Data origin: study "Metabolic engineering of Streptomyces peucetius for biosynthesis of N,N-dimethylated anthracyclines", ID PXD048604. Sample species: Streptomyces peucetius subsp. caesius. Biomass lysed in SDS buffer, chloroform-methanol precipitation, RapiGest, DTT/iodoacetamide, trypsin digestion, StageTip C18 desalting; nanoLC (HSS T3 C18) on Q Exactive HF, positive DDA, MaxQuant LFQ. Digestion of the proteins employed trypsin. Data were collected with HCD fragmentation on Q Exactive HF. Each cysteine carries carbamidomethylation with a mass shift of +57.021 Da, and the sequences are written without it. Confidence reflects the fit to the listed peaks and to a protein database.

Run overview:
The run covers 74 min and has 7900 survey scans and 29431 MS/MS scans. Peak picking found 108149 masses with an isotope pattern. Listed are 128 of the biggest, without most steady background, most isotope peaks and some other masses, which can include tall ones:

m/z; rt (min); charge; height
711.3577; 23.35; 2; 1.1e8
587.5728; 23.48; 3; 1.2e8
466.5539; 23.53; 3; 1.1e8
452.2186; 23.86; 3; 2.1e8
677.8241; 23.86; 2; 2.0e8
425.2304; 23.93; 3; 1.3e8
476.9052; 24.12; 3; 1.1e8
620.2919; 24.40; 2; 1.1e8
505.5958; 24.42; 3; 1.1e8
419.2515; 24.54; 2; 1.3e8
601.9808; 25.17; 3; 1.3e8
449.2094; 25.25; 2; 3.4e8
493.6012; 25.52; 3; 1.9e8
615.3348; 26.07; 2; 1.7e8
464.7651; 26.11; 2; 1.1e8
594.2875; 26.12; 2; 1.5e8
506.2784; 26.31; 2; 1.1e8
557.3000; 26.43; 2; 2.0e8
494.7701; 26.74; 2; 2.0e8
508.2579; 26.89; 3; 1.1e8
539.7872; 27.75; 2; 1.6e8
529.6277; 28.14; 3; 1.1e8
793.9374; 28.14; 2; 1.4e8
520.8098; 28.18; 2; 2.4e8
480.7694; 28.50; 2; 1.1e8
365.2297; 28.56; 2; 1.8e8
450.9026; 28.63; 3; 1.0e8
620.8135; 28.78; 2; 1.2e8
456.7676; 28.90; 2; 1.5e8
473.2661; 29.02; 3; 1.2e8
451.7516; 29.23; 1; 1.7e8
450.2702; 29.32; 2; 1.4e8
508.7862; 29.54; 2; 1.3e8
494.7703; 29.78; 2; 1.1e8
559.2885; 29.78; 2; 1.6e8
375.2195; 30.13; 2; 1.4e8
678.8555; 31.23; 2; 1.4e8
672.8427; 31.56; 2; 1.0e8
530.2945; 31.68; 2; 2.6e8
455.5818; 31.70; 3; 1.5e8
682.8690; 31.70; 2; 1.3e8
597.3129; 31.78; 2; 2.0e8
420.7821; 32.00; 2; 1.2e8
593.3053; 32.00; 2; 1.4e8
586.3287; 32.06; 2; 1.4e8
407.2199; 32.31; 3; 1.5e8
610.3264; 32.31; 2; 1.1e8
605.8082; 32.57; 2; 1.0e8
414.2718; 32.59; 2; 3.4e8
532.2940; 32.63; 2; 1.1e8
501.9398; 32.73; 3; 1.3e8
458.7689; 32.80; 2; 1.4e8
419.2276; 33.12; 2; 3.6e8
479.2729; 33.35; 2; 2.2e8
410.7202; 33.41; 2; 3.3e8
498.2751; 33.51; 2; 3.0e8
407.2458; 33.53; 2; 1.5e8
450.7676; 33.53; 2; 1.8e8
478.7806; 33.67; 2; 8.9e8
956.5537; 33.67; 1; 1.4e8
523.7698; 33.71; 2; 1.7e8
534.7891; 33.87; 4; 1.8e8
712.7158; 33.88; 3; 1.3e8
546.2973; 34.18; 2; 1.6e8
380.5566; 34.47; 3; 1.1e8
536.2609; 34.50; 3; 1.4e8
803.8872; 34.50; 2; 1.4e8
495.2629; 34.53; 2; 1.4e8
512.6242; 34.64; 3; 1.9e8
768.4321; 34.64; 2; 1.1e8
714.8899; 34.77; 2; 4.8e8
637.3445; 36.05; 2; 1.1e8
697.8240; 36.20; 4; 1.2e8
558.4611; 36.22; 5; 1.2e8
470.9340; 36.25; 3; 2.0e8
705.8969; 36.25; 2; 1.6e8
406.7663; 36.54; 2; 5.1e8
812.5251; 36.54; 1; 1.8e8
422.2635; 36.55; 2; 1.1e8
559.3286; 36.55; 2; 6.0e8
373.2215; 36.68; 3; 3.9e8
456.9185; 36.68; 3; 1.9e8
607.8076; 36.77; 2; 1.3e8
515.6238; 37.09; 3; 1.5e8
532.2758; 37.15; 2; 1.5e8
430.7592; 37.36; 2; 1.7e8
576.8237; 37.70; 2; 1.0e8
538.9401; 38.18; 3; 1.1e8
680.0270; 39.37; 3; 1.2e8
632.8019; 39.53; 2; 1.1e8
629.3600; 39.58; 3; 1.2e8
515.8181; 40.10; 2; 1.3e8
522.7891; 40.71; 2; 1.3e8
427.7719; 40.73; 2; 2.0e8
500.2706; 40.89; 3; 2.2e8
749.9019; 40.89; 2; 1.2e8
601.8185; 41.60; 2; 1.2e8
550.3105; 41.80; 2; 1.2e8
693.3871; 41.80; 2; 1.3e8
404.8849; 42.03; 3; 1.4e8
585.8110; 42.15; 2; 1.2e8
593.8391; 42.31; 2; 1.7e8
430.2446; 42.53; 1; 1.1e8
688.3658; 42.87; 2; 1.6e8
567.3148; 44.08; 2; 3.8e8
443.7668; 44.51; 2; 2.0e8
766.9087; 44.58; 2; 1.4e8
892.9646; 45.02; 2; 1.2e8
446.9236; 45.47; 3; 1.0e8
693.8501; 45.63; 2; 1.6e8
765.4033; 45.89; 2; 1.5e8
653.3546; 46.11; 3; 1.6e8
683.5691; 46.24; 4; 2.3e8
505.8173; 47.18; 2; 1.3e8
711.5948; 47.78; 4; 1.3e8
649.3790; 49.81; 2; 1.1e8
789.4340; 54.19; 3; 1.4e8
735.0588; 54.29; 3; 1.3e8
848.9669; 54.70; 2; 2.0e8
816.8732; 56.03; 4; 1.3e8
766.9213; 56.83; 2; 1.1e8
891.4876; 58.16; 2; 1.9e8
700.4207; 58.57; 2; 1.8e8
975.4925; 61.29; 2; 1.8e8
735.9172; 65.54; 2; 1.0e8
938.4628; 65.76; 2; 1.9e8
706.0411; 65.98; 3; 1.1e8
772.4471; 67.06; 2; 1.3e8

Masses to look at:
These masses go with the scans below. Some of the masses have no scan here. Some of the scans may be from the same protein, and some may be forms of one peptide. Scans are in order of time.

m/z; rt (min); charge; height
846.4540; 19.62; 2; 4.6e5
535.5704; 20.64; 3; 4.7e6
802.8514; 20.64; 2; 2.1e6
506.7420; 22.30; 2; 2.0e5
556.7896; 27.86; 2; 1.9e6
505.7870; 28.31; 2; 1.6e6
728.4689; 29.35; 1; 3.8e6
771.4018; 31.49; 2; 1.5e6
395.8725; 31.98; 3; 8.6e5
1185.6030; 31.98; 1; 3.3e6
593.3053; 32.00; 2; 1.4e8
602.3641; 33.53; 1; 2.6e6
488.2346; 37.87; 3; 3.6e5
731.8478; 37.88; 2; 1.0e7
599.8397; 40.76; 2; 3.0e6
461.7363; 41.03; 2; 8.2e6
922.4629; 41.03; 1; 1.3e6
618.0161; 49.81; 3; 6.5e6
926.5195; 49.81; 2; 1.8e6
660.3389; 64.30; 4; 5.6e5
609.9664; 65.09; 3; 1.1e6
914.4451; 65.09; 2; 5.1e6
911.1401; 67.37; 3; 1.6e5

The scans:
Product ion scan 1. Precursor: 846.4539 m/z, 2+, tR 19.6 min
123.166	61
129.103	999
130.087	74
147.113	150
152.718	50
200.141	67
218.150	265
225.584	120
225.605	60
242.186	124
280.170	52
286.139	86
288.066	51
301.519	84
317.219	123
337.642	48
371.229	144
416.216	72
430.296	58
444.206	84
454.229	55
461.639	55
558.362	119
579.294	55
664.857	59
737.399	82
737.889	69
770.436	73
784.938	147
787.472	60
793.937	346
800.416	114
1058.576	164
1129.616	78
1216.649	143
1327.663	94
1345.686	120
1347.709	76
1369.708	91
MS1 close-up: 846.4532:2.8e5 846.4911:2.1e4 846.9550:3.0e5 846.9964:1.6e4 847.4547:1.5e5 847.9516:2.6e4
Match: unassigned

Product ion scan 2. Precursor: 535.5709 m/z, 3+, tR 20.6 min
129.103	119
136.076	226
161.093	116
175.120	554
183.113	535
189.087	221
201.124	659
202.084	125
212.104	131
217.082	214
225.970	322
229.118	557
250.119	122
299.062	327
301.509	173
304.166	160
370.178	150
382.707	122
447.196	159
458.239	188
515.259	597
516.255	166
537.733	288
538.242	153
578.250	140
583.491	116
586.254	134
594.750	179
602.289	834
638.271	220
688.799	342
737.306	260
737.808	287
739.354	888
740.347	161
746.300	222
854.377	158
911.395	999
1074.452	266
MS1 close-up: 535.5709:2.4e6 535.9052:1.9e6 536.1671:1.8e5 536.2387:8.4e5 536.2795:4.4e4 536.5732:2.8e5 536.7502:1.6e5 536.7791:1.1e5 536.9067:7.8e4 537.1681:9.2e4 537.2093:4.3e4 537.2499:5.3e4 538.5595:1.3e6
Match: IDTSNYGDHSGPGER (secure)
Protein: M20/M25/M40 family metallo-hydrolase (OGH68_07065, A0ABY6I5I4)
Fragment assignments: 136.08: Y immonium; 161.09: internal TS-28; 175.12: y1; 189.09: internal TS; 201.12: a2; 202.08: internal SN; 212.10: internal GPG; 217.08: internal DT; 229.12: b2; 304.17: y2; 370.18: y7^2+; 447.20: y9-18^2+; 458.24: y4; 515.26: y5; 537.73: y10^2+; 594.75: y11^2+; 602.29: y6; 638.27: y12^2+; 688.80: y13^2+; 737.31: y14-18^2+; 737.81: y14-17^2+; 739.35: y7; 746.30: y14^2+; 854.38: y8; 911.40: y9; 1074.45: y10

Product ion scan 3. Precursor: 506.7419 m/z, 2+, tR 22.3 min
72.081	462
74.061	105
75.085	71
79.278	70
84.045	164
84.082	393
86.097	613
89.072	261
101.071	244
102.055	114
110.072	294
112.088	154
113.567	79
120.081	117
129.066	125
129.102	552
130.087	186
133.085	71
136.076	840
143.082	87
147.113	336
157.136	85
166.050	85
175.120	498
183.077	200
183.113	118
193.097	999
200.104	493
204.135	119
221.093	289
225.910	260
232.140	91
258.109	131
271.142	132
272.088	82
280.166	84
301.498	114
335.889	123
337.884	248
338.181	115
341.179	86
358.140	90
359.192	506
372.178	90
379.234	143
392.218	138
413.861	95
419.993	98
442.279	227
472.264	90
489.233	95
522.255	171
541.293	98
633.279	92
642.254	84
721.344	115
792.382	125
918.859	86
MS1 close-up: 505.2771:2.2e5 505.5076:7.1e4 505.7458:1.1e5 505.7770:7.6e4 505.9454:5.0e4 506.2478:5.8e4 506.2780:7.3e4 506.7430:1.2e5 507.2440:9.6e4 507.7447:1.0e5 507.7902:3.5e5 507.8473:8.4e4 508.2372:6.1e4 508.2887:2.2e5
Match: GYAAQYPDK (probable)
Fragment assignments: 84.05: Q-17 immonium; 84.08: K-17 immonium; 101.07: Q immonium; 129.10: y1-18; 130.09: y1-17; 136.08: Y immonium; 147.11: y1; 193.10: a2; 221.09: b2; 271.14: internal AAQ; 341.18: y3-18; 359.19: y3; 522.26: y4; 633.28: y5-17; 721.34: y6; 792.38: y7

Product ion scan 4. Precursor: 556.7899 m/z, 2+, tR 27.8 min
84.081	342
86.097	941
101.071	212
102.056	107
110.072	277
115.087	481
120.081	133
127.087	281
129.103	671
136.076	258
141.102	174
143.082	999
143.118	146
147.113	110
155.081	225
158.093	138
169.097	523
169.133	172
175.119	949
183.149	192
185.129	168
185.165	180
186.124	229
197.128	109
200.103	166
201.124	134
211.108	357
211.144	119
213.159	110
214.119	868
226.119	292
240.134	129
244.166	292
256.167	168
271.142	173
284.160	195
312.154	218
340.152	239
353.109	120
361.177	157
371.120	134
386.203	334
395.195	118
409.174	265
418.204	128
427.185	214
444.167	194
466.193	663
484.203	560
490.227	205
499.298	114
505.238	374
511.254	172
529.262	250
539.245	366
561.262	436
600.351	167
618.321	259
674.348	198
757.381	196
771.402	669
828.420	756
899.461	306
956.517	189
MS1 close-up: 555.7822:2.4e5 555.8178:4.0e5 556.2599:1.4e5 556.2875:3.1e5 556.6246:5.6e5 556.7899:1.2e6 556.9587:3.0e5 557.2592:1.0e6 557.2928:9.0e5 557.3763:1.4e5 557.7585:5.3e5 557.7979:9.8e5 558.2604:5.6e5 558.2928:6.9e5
Match: AAAAGPLAEADR (secure)
Fragment assignments: 86.10: L/I immonium; 102.06: E immonium; 115.09: a2; 127.09: internal GP-28; 143.08: b2; 155.08: internal GP; 158.09: y1-17; 175.12: y1; 183.15: internal PL-28; 185.13: internal LA; 186.12: a3; 200.10: internal AAG; 211.14: internal PL; 214.12: b3; 226.12: internal AGP; 271.14: internal AAAG; 386.20: y7^2+; 490.23: y4; 561.26: y5; 674.35: y6; 771.40: y7; 828.42: y8; 899.46: y9

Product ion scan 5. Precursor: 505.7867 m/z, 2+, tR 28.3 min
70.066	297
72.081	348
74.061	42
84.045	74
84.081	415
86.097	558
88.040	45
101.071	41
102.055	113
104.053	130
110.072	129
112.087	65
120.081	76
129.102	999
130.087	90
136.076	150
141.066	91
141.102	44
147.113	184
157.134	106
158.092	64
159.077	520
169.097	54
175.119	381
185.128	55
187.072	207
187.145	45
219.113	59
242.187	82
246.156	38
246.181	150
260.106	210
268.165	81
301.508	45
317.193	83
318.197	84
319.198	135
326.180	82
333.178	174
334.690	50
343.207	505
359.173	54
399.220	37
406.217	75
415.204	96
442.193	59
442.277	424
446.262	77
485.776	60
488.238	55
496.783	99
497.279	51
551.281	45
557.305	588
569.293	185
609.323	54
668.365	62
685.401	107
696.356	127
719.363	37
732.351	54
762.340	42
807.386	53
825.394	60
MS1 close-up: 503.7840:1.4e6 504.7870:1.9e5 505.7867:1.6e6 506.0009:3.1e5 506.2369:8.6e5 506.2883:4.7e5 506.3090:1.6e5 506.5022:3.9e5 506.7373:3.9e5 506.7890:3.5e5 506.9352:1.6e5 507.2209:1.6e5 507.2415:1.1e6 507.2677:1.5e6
Match: (pyro)-QTLKDVPAR (secure)
Fragment assignments: 70.07: P immonium; 72.08: V immonium; 74.06: T immonium; 84.05: a1; 84.08: K-17 immonium; 86.10: L/I immonium; 88.04: D immonium; 101.07: Q immonium; 112.09: R-17 immonium; 141.10: internal PA-28; 158.09: y1-17; 169.10: internal PA; 175.12: y1; 242.19: internal LK; 246.16: y2; 268.17: internal VPA; 326.18: y3-17; 343.21: y3; 442.28: y4; 496.78: precursor-18^2+; 551.28: b5-18; 557.31: y5; 569.29: b5; 668.37: b6; 685.40: y6
Probable co-eluting peptide: DAESYLGEK (2+), giving 147.11: y1; 187.07: b2; 333.18: y3; 446.26: y4; 609.32: y5; 696.36: y6

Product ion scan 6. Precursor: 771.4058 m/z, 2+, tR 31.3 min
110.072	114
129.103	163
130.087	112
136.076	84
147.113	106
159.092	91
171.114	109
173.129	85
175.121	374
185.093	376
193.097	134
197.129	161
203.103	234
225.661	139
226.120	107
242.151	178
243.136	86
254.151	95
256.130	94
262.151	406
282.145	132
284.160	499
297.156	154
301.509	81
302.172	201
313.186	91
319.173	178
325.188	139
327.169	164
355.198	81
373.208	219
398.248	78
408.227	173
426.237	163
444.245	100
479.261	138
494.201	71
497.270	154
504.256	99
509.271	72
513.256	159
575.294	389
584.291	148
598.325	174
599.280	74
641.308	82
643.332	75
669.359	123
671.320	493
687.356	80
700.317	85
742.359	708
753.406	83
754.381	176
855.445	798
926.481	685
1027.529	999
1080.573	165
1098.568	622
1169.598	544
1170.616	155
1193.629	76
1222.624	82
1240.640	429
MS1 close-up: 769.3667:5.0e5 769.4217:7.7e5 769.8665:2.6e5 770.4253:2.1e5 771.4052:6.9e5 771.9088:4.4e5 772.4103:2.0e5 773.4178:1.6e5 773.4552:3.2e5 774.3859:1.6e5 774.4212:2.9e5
Match: TTVAAATALASAGHGSR (secure)
Fragment assignments: 110.07: H immonium; 171.11: internal VA; 175.12: y1; 185.09: b2-18; 203.10: b2; 242.15: internal VAA; 262.15: y2; 284.16: b3-18; 302.17: b3; 313.19: internal VAAA; 319.17: y3; 355.20: b4-18; 373.21: b4; 426.24: b5-18; 444.25: b5; 497.27: b6-18; 513.26: y5; 584.29: y6; 598.33: b7-18; 669.36: b8-18; 671.32: y7; 742.36: y8; 855.45: y9; 926.48: y10; 1027.53: y11; 1098.57: y12; 1169.60: y13; 1222.62: y14-18; 1240.64: y14

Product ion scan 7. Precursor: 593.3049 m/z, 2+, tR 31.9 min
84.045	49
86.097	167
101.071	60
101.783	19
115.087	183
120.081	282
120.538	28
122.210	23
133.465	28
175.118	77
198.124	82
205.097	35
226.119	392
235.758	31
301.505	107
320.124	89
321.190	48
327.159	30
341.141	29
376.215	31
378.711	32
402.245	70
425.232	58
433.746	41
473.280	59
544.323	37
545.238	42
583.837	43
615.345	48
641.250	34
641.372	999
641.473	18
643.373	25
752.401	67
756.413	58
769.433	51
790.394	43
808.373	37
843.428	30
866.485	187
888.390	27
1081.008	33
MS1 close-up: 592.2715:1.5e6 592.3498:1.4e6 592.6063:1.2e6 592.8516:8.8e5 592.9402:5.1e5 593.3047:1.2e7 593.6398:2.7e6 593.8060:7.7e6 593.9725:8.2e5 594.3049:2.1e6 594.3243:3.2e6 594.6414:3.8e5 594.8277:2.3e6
Match: FGDPQPAAGLGR (secure)
Fragment assignments: 84.05: Q-17 immonium; 86.10: L/I immonium; 101.07: Q immonium; 120.08: F immonium; 175.12: y1; 198.12: internal PQ-28; 205.10: b2; 226.12: internal PQ; 320.12: b3; 321.19: y7^2+; 402.25: y4; 425.23: y9-17^2+; 433.75: y9^2+; 473.28: y5; 544.32: y6; 545.24: b5; 641.37: y7; 752.40: y8-17; 769.43: y8; 866.49: y9

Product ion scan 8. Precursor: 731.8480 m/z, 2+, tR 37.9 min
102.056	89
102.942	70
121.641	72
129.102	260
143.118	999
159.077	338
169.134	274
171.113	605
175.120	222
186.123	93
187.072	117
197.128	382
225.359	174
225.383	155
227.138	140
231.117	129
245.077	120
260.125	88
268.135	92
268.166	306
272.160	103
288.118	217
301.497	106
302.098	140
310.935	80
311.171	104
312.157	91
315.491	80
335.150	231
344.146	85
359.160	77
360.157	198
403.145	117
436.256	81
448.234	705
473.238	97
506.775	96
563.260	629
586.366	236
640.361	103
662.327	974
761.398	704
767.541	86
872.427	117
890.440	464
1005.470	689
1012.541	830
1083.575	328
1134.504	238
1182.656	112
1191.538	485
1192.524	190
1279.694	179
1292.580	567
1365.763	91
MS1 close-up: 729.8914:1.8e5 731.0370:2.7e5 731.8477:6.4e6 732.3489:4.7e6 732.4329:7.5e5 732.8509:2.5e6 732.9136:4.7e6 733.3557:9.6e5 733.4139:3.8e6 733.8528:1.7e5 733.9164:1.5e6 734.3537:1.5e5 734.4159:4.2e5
Match: AVTGEDEVVDLCR (secure)
Protein: M20/M25/M40 family metallo-hydrolase (OGH68_07065, A0ABY6I5I4)
Fragment assignments: 102.06: E immonium; 143.12: a2; 159.08: internal TG; 171.11: b2; 175.12: y1; 187.07: internal GE; 245.08: internal ED; 272.16: b3; 288.12: internal TGE; 302.10: internal GED; 311.17: b4-18; 335.15: y2; 344.15: internal DEV; 403.15: internal TGED; 448.23: y3; 563.26: y4; 662.33: y5; 761.40: y6; 872.43: y7-18; 890.44: y7; 1005.47: y8; 1134.50: y9; 1191.54: y10; 1292.58: y11

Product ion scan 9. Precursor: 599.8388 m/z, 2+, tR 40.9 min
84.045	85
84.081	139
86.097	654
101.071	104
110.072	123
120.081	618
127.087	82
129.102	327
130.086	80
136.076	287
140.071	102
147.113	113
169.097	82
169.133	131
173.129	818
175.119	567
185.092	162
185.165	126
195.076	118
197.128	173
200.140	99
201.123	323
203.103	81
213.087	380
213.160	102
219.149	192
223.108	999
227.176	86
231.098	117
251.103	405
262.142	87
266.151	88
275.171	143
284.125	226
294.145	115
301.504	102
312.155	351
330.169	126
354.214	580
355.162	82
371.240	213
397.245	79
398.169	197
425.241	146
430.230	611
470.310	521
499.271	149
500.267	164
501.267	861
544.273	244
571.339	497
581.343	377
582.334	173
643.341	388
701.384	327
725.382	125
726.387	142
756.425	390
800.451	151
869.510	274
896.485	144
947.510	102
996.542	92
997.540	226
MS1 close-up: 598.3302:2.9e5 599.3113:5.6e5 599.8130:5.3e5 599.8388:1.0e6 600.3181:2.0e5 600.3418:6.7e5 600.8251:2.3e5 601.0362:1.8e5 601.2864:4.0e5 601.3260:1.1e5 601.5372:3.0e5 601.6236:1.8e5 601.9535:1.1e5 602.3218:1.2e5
Match: ETVLLVNPADK (secure)
Fragment assignments: 84.05: E-18 immonium; 84.08: K-17 immonium; 86.10: L/I immonium; 129.10: y1-18; 130.09: y1-17; 147.11: y1; 203.10: a2; 213.09: b2-18; 231.10: b2; 262.14: y2; 284.13: internal PAD; 312.16: b3-18; 330.17: b3; 425.24: b4-18; 430.23: y4; 544.27: y5; 643.34: y6; 756.43: y7; 869.51: y8
Probable co-eluting peptide: SYFVTVPEGAK (2+), giving 251.10: b2; 275.17: y3; 398.17: b3; 501.27: y5; 701.38: y7; 800.45: y8

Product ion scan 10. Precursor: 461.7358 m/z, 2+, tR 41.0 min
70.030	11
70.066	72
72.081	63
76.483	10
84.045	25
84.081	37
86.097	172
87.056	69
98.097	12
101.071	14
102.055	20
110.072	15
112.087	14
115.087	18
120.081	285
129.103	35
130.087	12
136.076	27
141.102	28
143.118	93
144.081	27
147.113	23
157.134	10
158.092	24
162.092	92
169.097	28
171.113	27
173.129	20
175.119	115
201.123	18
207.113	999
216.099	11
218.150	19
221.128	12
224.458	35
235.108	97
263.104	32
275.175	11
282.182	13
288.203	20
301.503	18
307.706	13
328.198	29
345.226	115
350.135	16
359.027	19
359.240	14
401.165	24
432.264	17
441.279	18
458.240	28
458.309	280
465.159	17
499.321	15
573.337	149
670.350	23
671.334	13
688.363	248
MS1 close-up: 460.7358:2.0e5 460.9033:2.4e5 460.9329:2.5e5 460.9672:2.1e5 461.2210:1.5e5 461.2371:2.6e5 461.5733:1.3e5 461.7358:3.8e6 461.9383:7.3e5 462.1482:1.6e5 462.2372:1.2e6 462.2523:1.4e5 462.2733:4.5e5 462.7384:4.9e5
Match: SFDDLGIR (secure)
Protein: M20/M25/M40 family metallo-hydrolase (OGH68_07065, A0ABY6I5I4)
Fragment assignments: 86.10: L/I immonium; 112.09: R-17 immonium; 120.08: F immonium; 143.12: internal LG-28; 158.09: y1-17; 171.11: internal LG; 175.12: y1; 207.11: a2; 235.11: b2; 263.10: internal FD; 288.20: y2; 328.20: y3-17; 345.23: y3; 350.14: b3; 401.17: internal DDLG; 441.28: y4-17; 458.31: y4; 465.16: b4; 573.34: y5; 670.35: y6-18; 671.33: y6-17; 688.36: y6

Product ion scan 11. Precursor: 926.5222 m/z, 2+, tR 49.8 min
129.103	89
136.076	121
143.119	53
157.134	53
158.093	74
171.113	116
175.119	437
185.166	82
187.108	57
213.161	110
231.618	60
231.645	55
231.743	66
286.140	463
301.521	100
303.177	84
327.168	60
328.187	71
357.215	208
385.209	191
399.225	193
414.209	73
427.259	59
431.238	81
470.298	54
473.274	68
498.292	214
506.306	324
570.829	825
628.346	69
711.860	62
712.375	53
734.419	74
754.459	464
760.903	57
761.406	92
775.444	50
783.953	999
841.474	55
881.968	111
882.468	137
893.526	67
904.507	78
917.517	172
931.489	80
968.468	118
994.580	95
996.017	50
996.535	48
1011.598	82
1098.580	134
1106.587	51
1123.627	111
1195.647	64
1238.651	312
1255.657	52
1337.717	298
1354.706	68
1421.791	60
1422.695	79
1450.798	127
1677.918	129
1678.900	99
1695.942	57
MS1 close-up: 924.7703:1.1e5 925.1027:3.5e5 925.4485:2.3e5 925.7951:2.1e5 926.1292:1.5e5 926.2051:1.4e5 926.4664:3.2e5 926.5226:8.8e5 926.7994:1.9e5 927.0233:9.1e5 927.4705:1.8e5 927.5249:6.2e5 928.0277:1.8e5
Match: VADVLVDETRPLLQGAR (secure)
Fragment assignments: 143.12: a2; 158.09: y1-17; 171.11: b2; 175.12: y1; 185.17: internal VL-28; 213.16: internal VL; 286.14: b3; 303.18: y3; 328.19: internal DVL; 357.22: a4; 385.21: b4; 399.23: internal ADVL; 414.21: y4-17; 427.26: internal DVLV; 431.24: y4; 470.30: a5; 498.29: b5; 506.31: y9^2+; 570.83: y10^2+; 628.35: y11^2+; 734.42: y13^2+; 754.46: y7; 775.44: b14^2+; 783.95: y14^2+; 841.47: y15^2+; 893.53: y8-17; 917.52: precursor-18^2+; 994.58: y9-17; 1011.60: y9; 1098.58: b10; 1123.63: y10-17; 1195.65: b11; 1238.65: y11-17; 1337.72: y12-17; 1421.79: b13; 1450.80: y13-17; 1677.92: b16

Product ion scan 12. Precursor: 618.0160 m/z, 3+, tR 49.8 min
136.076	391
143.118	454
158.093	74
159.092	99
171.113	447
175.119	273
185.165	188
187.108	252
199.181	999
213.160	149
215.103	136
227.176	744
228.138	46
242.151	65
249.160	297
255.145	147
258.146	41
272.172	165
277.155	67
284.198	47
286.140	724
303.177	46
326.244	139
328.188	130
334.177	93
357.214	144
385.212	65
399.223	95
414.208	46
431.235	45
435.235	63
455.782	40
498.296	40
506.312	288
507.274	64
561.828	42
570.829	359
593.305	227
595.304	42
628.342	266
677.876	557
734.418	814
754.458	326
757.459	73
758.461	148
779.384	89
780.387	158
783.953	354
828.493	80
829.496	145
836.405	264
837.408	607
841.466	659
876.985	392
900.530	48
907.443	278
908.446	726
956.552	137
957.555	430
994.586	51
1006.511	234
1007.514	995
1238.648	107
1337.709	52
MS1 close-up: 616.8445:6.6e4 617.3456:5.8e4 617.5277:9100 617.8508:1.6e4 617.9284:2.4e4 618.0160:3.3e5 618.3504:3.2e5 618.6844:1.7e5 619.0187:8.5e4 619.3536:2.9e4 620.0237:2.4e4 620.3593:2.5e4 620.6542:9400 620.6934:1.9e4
Same neutral mass as scan 11, at another charge and at about the same time. Shared peaks include scan 11's y4, y7, y9^2+, y10^2+, y11^2+, y13^2+, y14^2+ and y15^2+.
Match: VADVLVDETRPLLQGAR (secure)
Fragment assignments: 143.12: a2; 158.09: y1-17; 171.11: b2; 175.12: y1; 185.17: internal VL-28; 187.11: internal DV-28; 213.16: internal VL; 215.10: internal DV; 242.15: internal LQ; 258.15: a3; 286.14: b3; 303.18: y3; 328.19: internal DVL; 357.21: a4; 385.21: b4; 399.22: internal ADVL; 414.21: y4-17; 431.24: y4; 455.78: y8^2+; 498.30: b5; 506.31: y9^2+; 561.83: y10-18^2+; 570.83: y10^2+; 628.34: y11^2+; 677.88: y12^2+; 734.42: y13^2+; 754.46: y7; 783.95: y14^2+; 841.47: y15^2+; 876.99: y16^2+; 994.59: y9-17; 1238.65: y11-17; 1337.71: y12-17
Probable co-eluting peptide: LIVAGWSAYPR (2+), giving 227.18: b2; 272.17: y2; 326.24: b3; 435.24: y3; 593.31: y5; 779.38: y6; 836.41: y7; 907.44: y8; 1006.51: y9

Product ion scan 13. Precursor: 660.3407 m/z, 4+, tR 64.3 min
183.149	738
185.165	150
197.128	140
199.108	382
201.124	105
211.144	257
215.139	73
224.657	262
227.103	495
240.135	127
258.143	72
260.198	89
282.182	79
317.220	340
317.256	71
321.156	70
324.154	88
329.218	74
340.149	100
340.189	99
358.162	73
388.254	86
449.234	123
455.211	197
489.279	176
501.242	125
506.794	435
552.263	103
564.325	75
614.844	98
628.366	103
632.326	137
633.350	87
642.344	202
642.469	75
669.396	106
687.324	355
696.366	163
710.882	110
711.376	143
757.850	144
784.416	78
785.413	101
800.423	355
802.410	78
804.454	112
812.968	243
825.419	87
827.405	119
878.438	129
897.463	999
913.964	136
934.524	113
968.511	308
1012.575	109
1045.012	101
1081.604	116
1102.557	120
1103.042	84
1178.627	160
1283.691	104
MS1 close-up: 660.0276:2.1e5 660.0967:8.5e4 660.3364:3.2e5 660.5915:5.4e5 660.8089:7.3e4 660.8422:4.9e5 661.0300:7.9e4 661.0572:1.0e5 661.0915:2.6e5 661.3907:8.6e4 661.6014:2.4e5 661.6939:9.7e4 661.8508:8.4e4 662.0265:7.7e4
Match: LPPELDFAGMFHGVDERVPVDGLK (probable)
Protein: M20/M25/M40 family metallo-hydrolase (OGH68_07065, A0ABY6I5I4)
Fragment assignments: 183.15: a2; 211.14: b2; 260.20: y2; 317.22: y3; 324.15: internal PPE; 340.15: internal ELD-18; 340.19: internal PEL; 358.16: internal ELD; 455.21: internal PELD; 506.79: y9^2+; 552.26: internal PPELD; 628.37: y6; 633.35: y12-18^2+; 642.34: y12^2+; 710.88: y13^2+; 784.42: y14^2+; 878.44: y16^2+; 913.96: y17^2+; 1012.58: y9; 1045.01: y19^2+; 1283.69: y12

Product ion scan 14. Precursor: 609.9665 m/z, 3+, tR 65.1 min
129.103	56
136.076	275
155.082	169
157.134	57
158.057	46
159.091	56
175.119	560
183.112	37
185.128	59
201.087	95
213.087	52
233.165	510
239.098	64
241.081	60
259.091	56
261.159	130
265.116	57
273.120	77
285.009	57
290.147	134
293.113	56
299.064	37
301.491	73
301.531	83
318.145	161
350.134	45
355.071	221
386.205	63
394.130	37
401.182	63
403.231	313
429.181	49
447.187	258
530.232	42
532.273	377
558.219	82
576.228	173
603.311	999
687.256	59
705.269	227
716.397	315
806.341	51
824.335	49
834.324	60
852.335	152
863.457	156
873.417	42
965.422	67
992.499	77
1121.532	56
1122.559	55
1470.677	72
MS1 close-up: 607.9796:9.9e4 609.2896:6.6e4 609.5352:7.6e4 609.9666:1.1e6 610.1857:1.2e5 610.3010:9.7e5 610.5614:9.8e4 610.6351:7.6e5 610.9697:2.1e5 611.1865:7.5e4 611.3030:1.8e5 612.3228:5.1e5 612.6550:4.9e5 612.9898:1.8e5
Match: FLPGYEEEFLAELDR (secure)
Protein: M20/M25/M40 family metallo-hydrolase (OGH68_07065, A0ABY6I5I4)
Fragment assignments: 136.08: Y immonium; 155.08: internal PG; 157.13: internal LA-28; 175.12: y1; 185.13: internal LA; 201.09: internal AE; 233.17: a2; 241.08: internal EE-18; 259.09: internal EE; 261.16: b2; 265.12: internal YE-28; 273.12: y2-17; 290.15: y2; 293.11: internal YE; 318.15: internal PGY; 350.13: internal GYE; 386.21: y3-17; 403.23: y3; 447.19: internal PGYE; 532.27: y4; 576.23: internal PGYEE; 603.31: y5; 705.27: internal PGYEEE; 716.40: y6; 863.46: y7; 965.42: b8; 992.50: y8; 1121.53: y9; 1470.68: y12

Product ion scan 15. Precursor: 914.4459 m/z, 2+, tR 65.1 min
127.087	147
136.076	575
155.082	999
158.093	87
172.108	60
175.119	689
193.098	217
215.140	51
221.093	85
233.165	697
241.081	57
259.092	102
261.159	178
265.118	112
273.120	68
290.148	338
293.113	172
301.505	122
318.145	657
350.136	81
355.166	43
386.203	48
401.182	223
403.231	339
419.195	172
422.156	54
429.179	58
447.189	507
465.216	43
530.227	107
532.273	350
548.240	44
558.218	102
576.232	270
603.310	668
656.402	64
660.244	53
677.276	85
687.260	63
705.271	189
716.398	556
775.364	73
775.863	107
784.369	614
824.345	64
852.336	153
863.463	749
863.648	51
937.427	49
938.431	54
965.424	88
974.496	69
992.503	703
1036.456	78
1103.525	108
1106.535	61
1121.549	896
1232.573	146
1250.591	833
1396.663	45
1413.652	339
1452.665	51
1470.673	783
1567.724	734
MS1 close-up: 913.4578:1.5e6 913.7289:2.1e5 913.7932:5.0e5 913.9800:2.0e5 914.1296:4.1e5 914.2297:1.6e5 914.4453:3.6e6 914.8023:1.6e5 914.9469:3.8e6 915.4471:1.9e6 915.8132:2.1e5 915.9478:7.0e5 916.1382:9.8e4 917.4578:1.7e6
Same neutral mass as scan 14, at another charge and at about the same time. Recurring here: that scan's y3, y4, y5, y6, y7, y8, y9 and y12.
Match: FLPGYEEEFLAELDR (secure)
Protein: M20/M25/M40 family metallo-hydrolase (OGH68_07065, A0ABY6I5I4)
Fragment assignments: 127.09: internal PG-28; 136.08: Y immonium; 155.08: internal PG; 158.09: y1-17; 175.12: y1; 193.10: internal GY-28; 221.09: internal GY; 233.17: a2; 241.08: internal EE-18; 259.09: internal EE; 261.16: b2; 265.12: internal YE-28; 273.12: y2-17; 290.15: y2; 293.11: internal YE; 318.15: internal PGY; 350.14: internal GYE; 386.20: y3-17; 403.23: y3; 422.16: internal YEE; 447.19: internal PGYE; 532.27: y4; 576.23: internal PGYEE; 603.31: y5; 705.27: internal PGYEEE; 716.40: y6; 775.36: y13-18^2+; 775.86: y13-17^2+; 784.37: y13^2+; 863.46: y7; 937.43: a8; 938.43: a8 isotope; 965.42: b8; 974.50: y8-18; 992.50: y8; 1103.53: y9-18; 1121.55: y9; 1232.57: y10-18; 1250.59: y10; 1413.65: y11; 1452.67: y12-18; 1470.67: y12; 1567.72: y13

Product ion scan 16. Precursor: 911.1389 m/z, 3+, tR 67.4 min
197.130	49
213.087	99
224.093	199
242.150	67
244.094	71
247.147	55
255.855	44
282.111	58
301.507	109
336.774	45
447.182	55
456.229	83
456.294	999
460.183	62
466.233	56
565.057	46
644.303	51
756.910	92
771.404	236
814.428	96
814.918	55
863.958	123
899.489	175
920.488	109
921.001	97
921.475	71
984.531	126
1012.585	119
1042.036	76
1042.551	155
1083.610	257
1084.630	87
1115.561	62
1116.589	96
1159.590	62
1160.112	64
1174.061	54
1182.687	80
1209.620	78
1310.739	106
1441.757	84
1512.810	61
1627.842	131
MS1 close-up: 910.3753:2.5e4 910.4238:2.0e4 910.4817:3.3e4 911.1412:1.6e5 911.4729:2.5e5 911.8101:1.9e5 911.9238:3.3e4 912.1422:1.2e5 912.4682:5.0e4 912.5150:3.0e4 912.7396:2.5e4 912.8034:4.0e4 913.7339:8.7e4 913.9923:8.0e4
Match: ALETSFDGALVDAMQVALKAEDPIAR (secure)
Protein: M20/M25/M40 family metallo-hydrolase (OGH68_07065, A0ABY6I5I4)
Fragment assignments: 213.09: internal DP; 242.15: internal GAL; 244.09: internal DGA; 456.29: y4; 756.91: y14^2+; 771.40: y7; 814.43: y15^2+; 863.96: y16^2+; 899.49: y8; 920.49: y17^2+; 984.53: y19^2+; 1012.59: y9; 1042.04: y20^2+; 1083.61: y10; 1115.56: y21^2+; 1182.69: y11; 1209.62: y23^2+; 1310.74: y12; 1441.76: y13; 1512.81: y14; 1627.84: y15

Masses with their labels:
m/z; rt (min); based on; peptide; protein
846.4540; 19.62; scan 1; unknown; -
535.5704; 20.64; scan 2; IDTSNYGDHSGPGER; M20/M25/M40 family metallo-hydrolase (A0ABY6I5I4)
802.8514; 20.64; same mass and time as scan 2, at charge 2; IDTSNYGDHSGPGER; M20/M25/M40 family metallo-hydrolase (A0ABY6I5I4)
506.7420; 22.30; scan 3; GYAAQYPDK; -
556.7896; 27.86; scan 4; AAAAGPLAEADR; -
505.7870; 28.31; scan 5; (pyro)-QTLKDVPAR; -
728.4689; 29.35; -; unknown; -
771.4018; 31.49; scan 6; TTVAAATALASAGHGSR; -
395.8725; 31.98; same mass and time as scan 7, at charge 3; FGDPQPAAGLGR; -
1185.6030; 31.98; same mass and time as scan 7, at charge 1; FGDPQPAAGLGR; -
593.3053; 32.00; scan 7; FGDPQPAAGLGR; -
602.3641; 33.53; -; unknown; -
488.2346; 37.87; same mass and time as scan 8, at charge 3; AVTGEDEVVDLCR; M20/M25/M40 family metallo-hydrolase (A0ABY6I5I4)
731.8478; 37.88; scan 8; AVTGEDEVVDLCR; M20/M25/M40 family metallo-hydrolase (A0ABY6I5I4)
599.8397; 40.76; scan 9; ETVLLVNPADK; -
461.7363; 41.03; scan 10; SFDDLGIR; M20/M25/M40 family metallo-hydrolase (A0ABY6I5I4)
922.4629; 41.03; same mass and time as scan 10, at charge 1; SFDDLGIR; M20/M25/M40 family metallo-hydrolase (A0ABY6I5I4)
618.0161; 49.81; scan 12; VADVLVDETRPLLQGAR; -
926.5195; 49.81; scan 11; VADVLVDETRPLLQGAR; -
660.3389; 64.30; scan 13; LPPELDFAGMFHGVDERVPVDGLK; M20/M25/M40 family metallo-hydrolase (A0ABY6I5I4)
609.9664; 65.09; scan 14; FLPGYEEEFLAELDR; M20/M25/M40 family metallo-hydrolase (A0ABY6I5I4)
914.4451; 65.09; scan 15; FLPGYEEEFLAELDR; M20/M25/M40 family metallo-hydrolase (A0ABY6I5I4)
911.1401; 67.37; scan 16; ALETSFDGALVDAMQVALKAEDPIAR; M20/M25/M40 family metallo-hydrolase (A0ABY6I5I4)

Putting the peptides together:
- Scans 2, 8, 10, 13, 14, 15 and 16: 6 peptides of M20/M25/M40 family metallo-hydrolase (OGH68_07065, A0ABY6I5I4). These scans cover residues 9-21, 26-40, 320-334, 350-375, 389-396 and 405-428 of its 441 residues.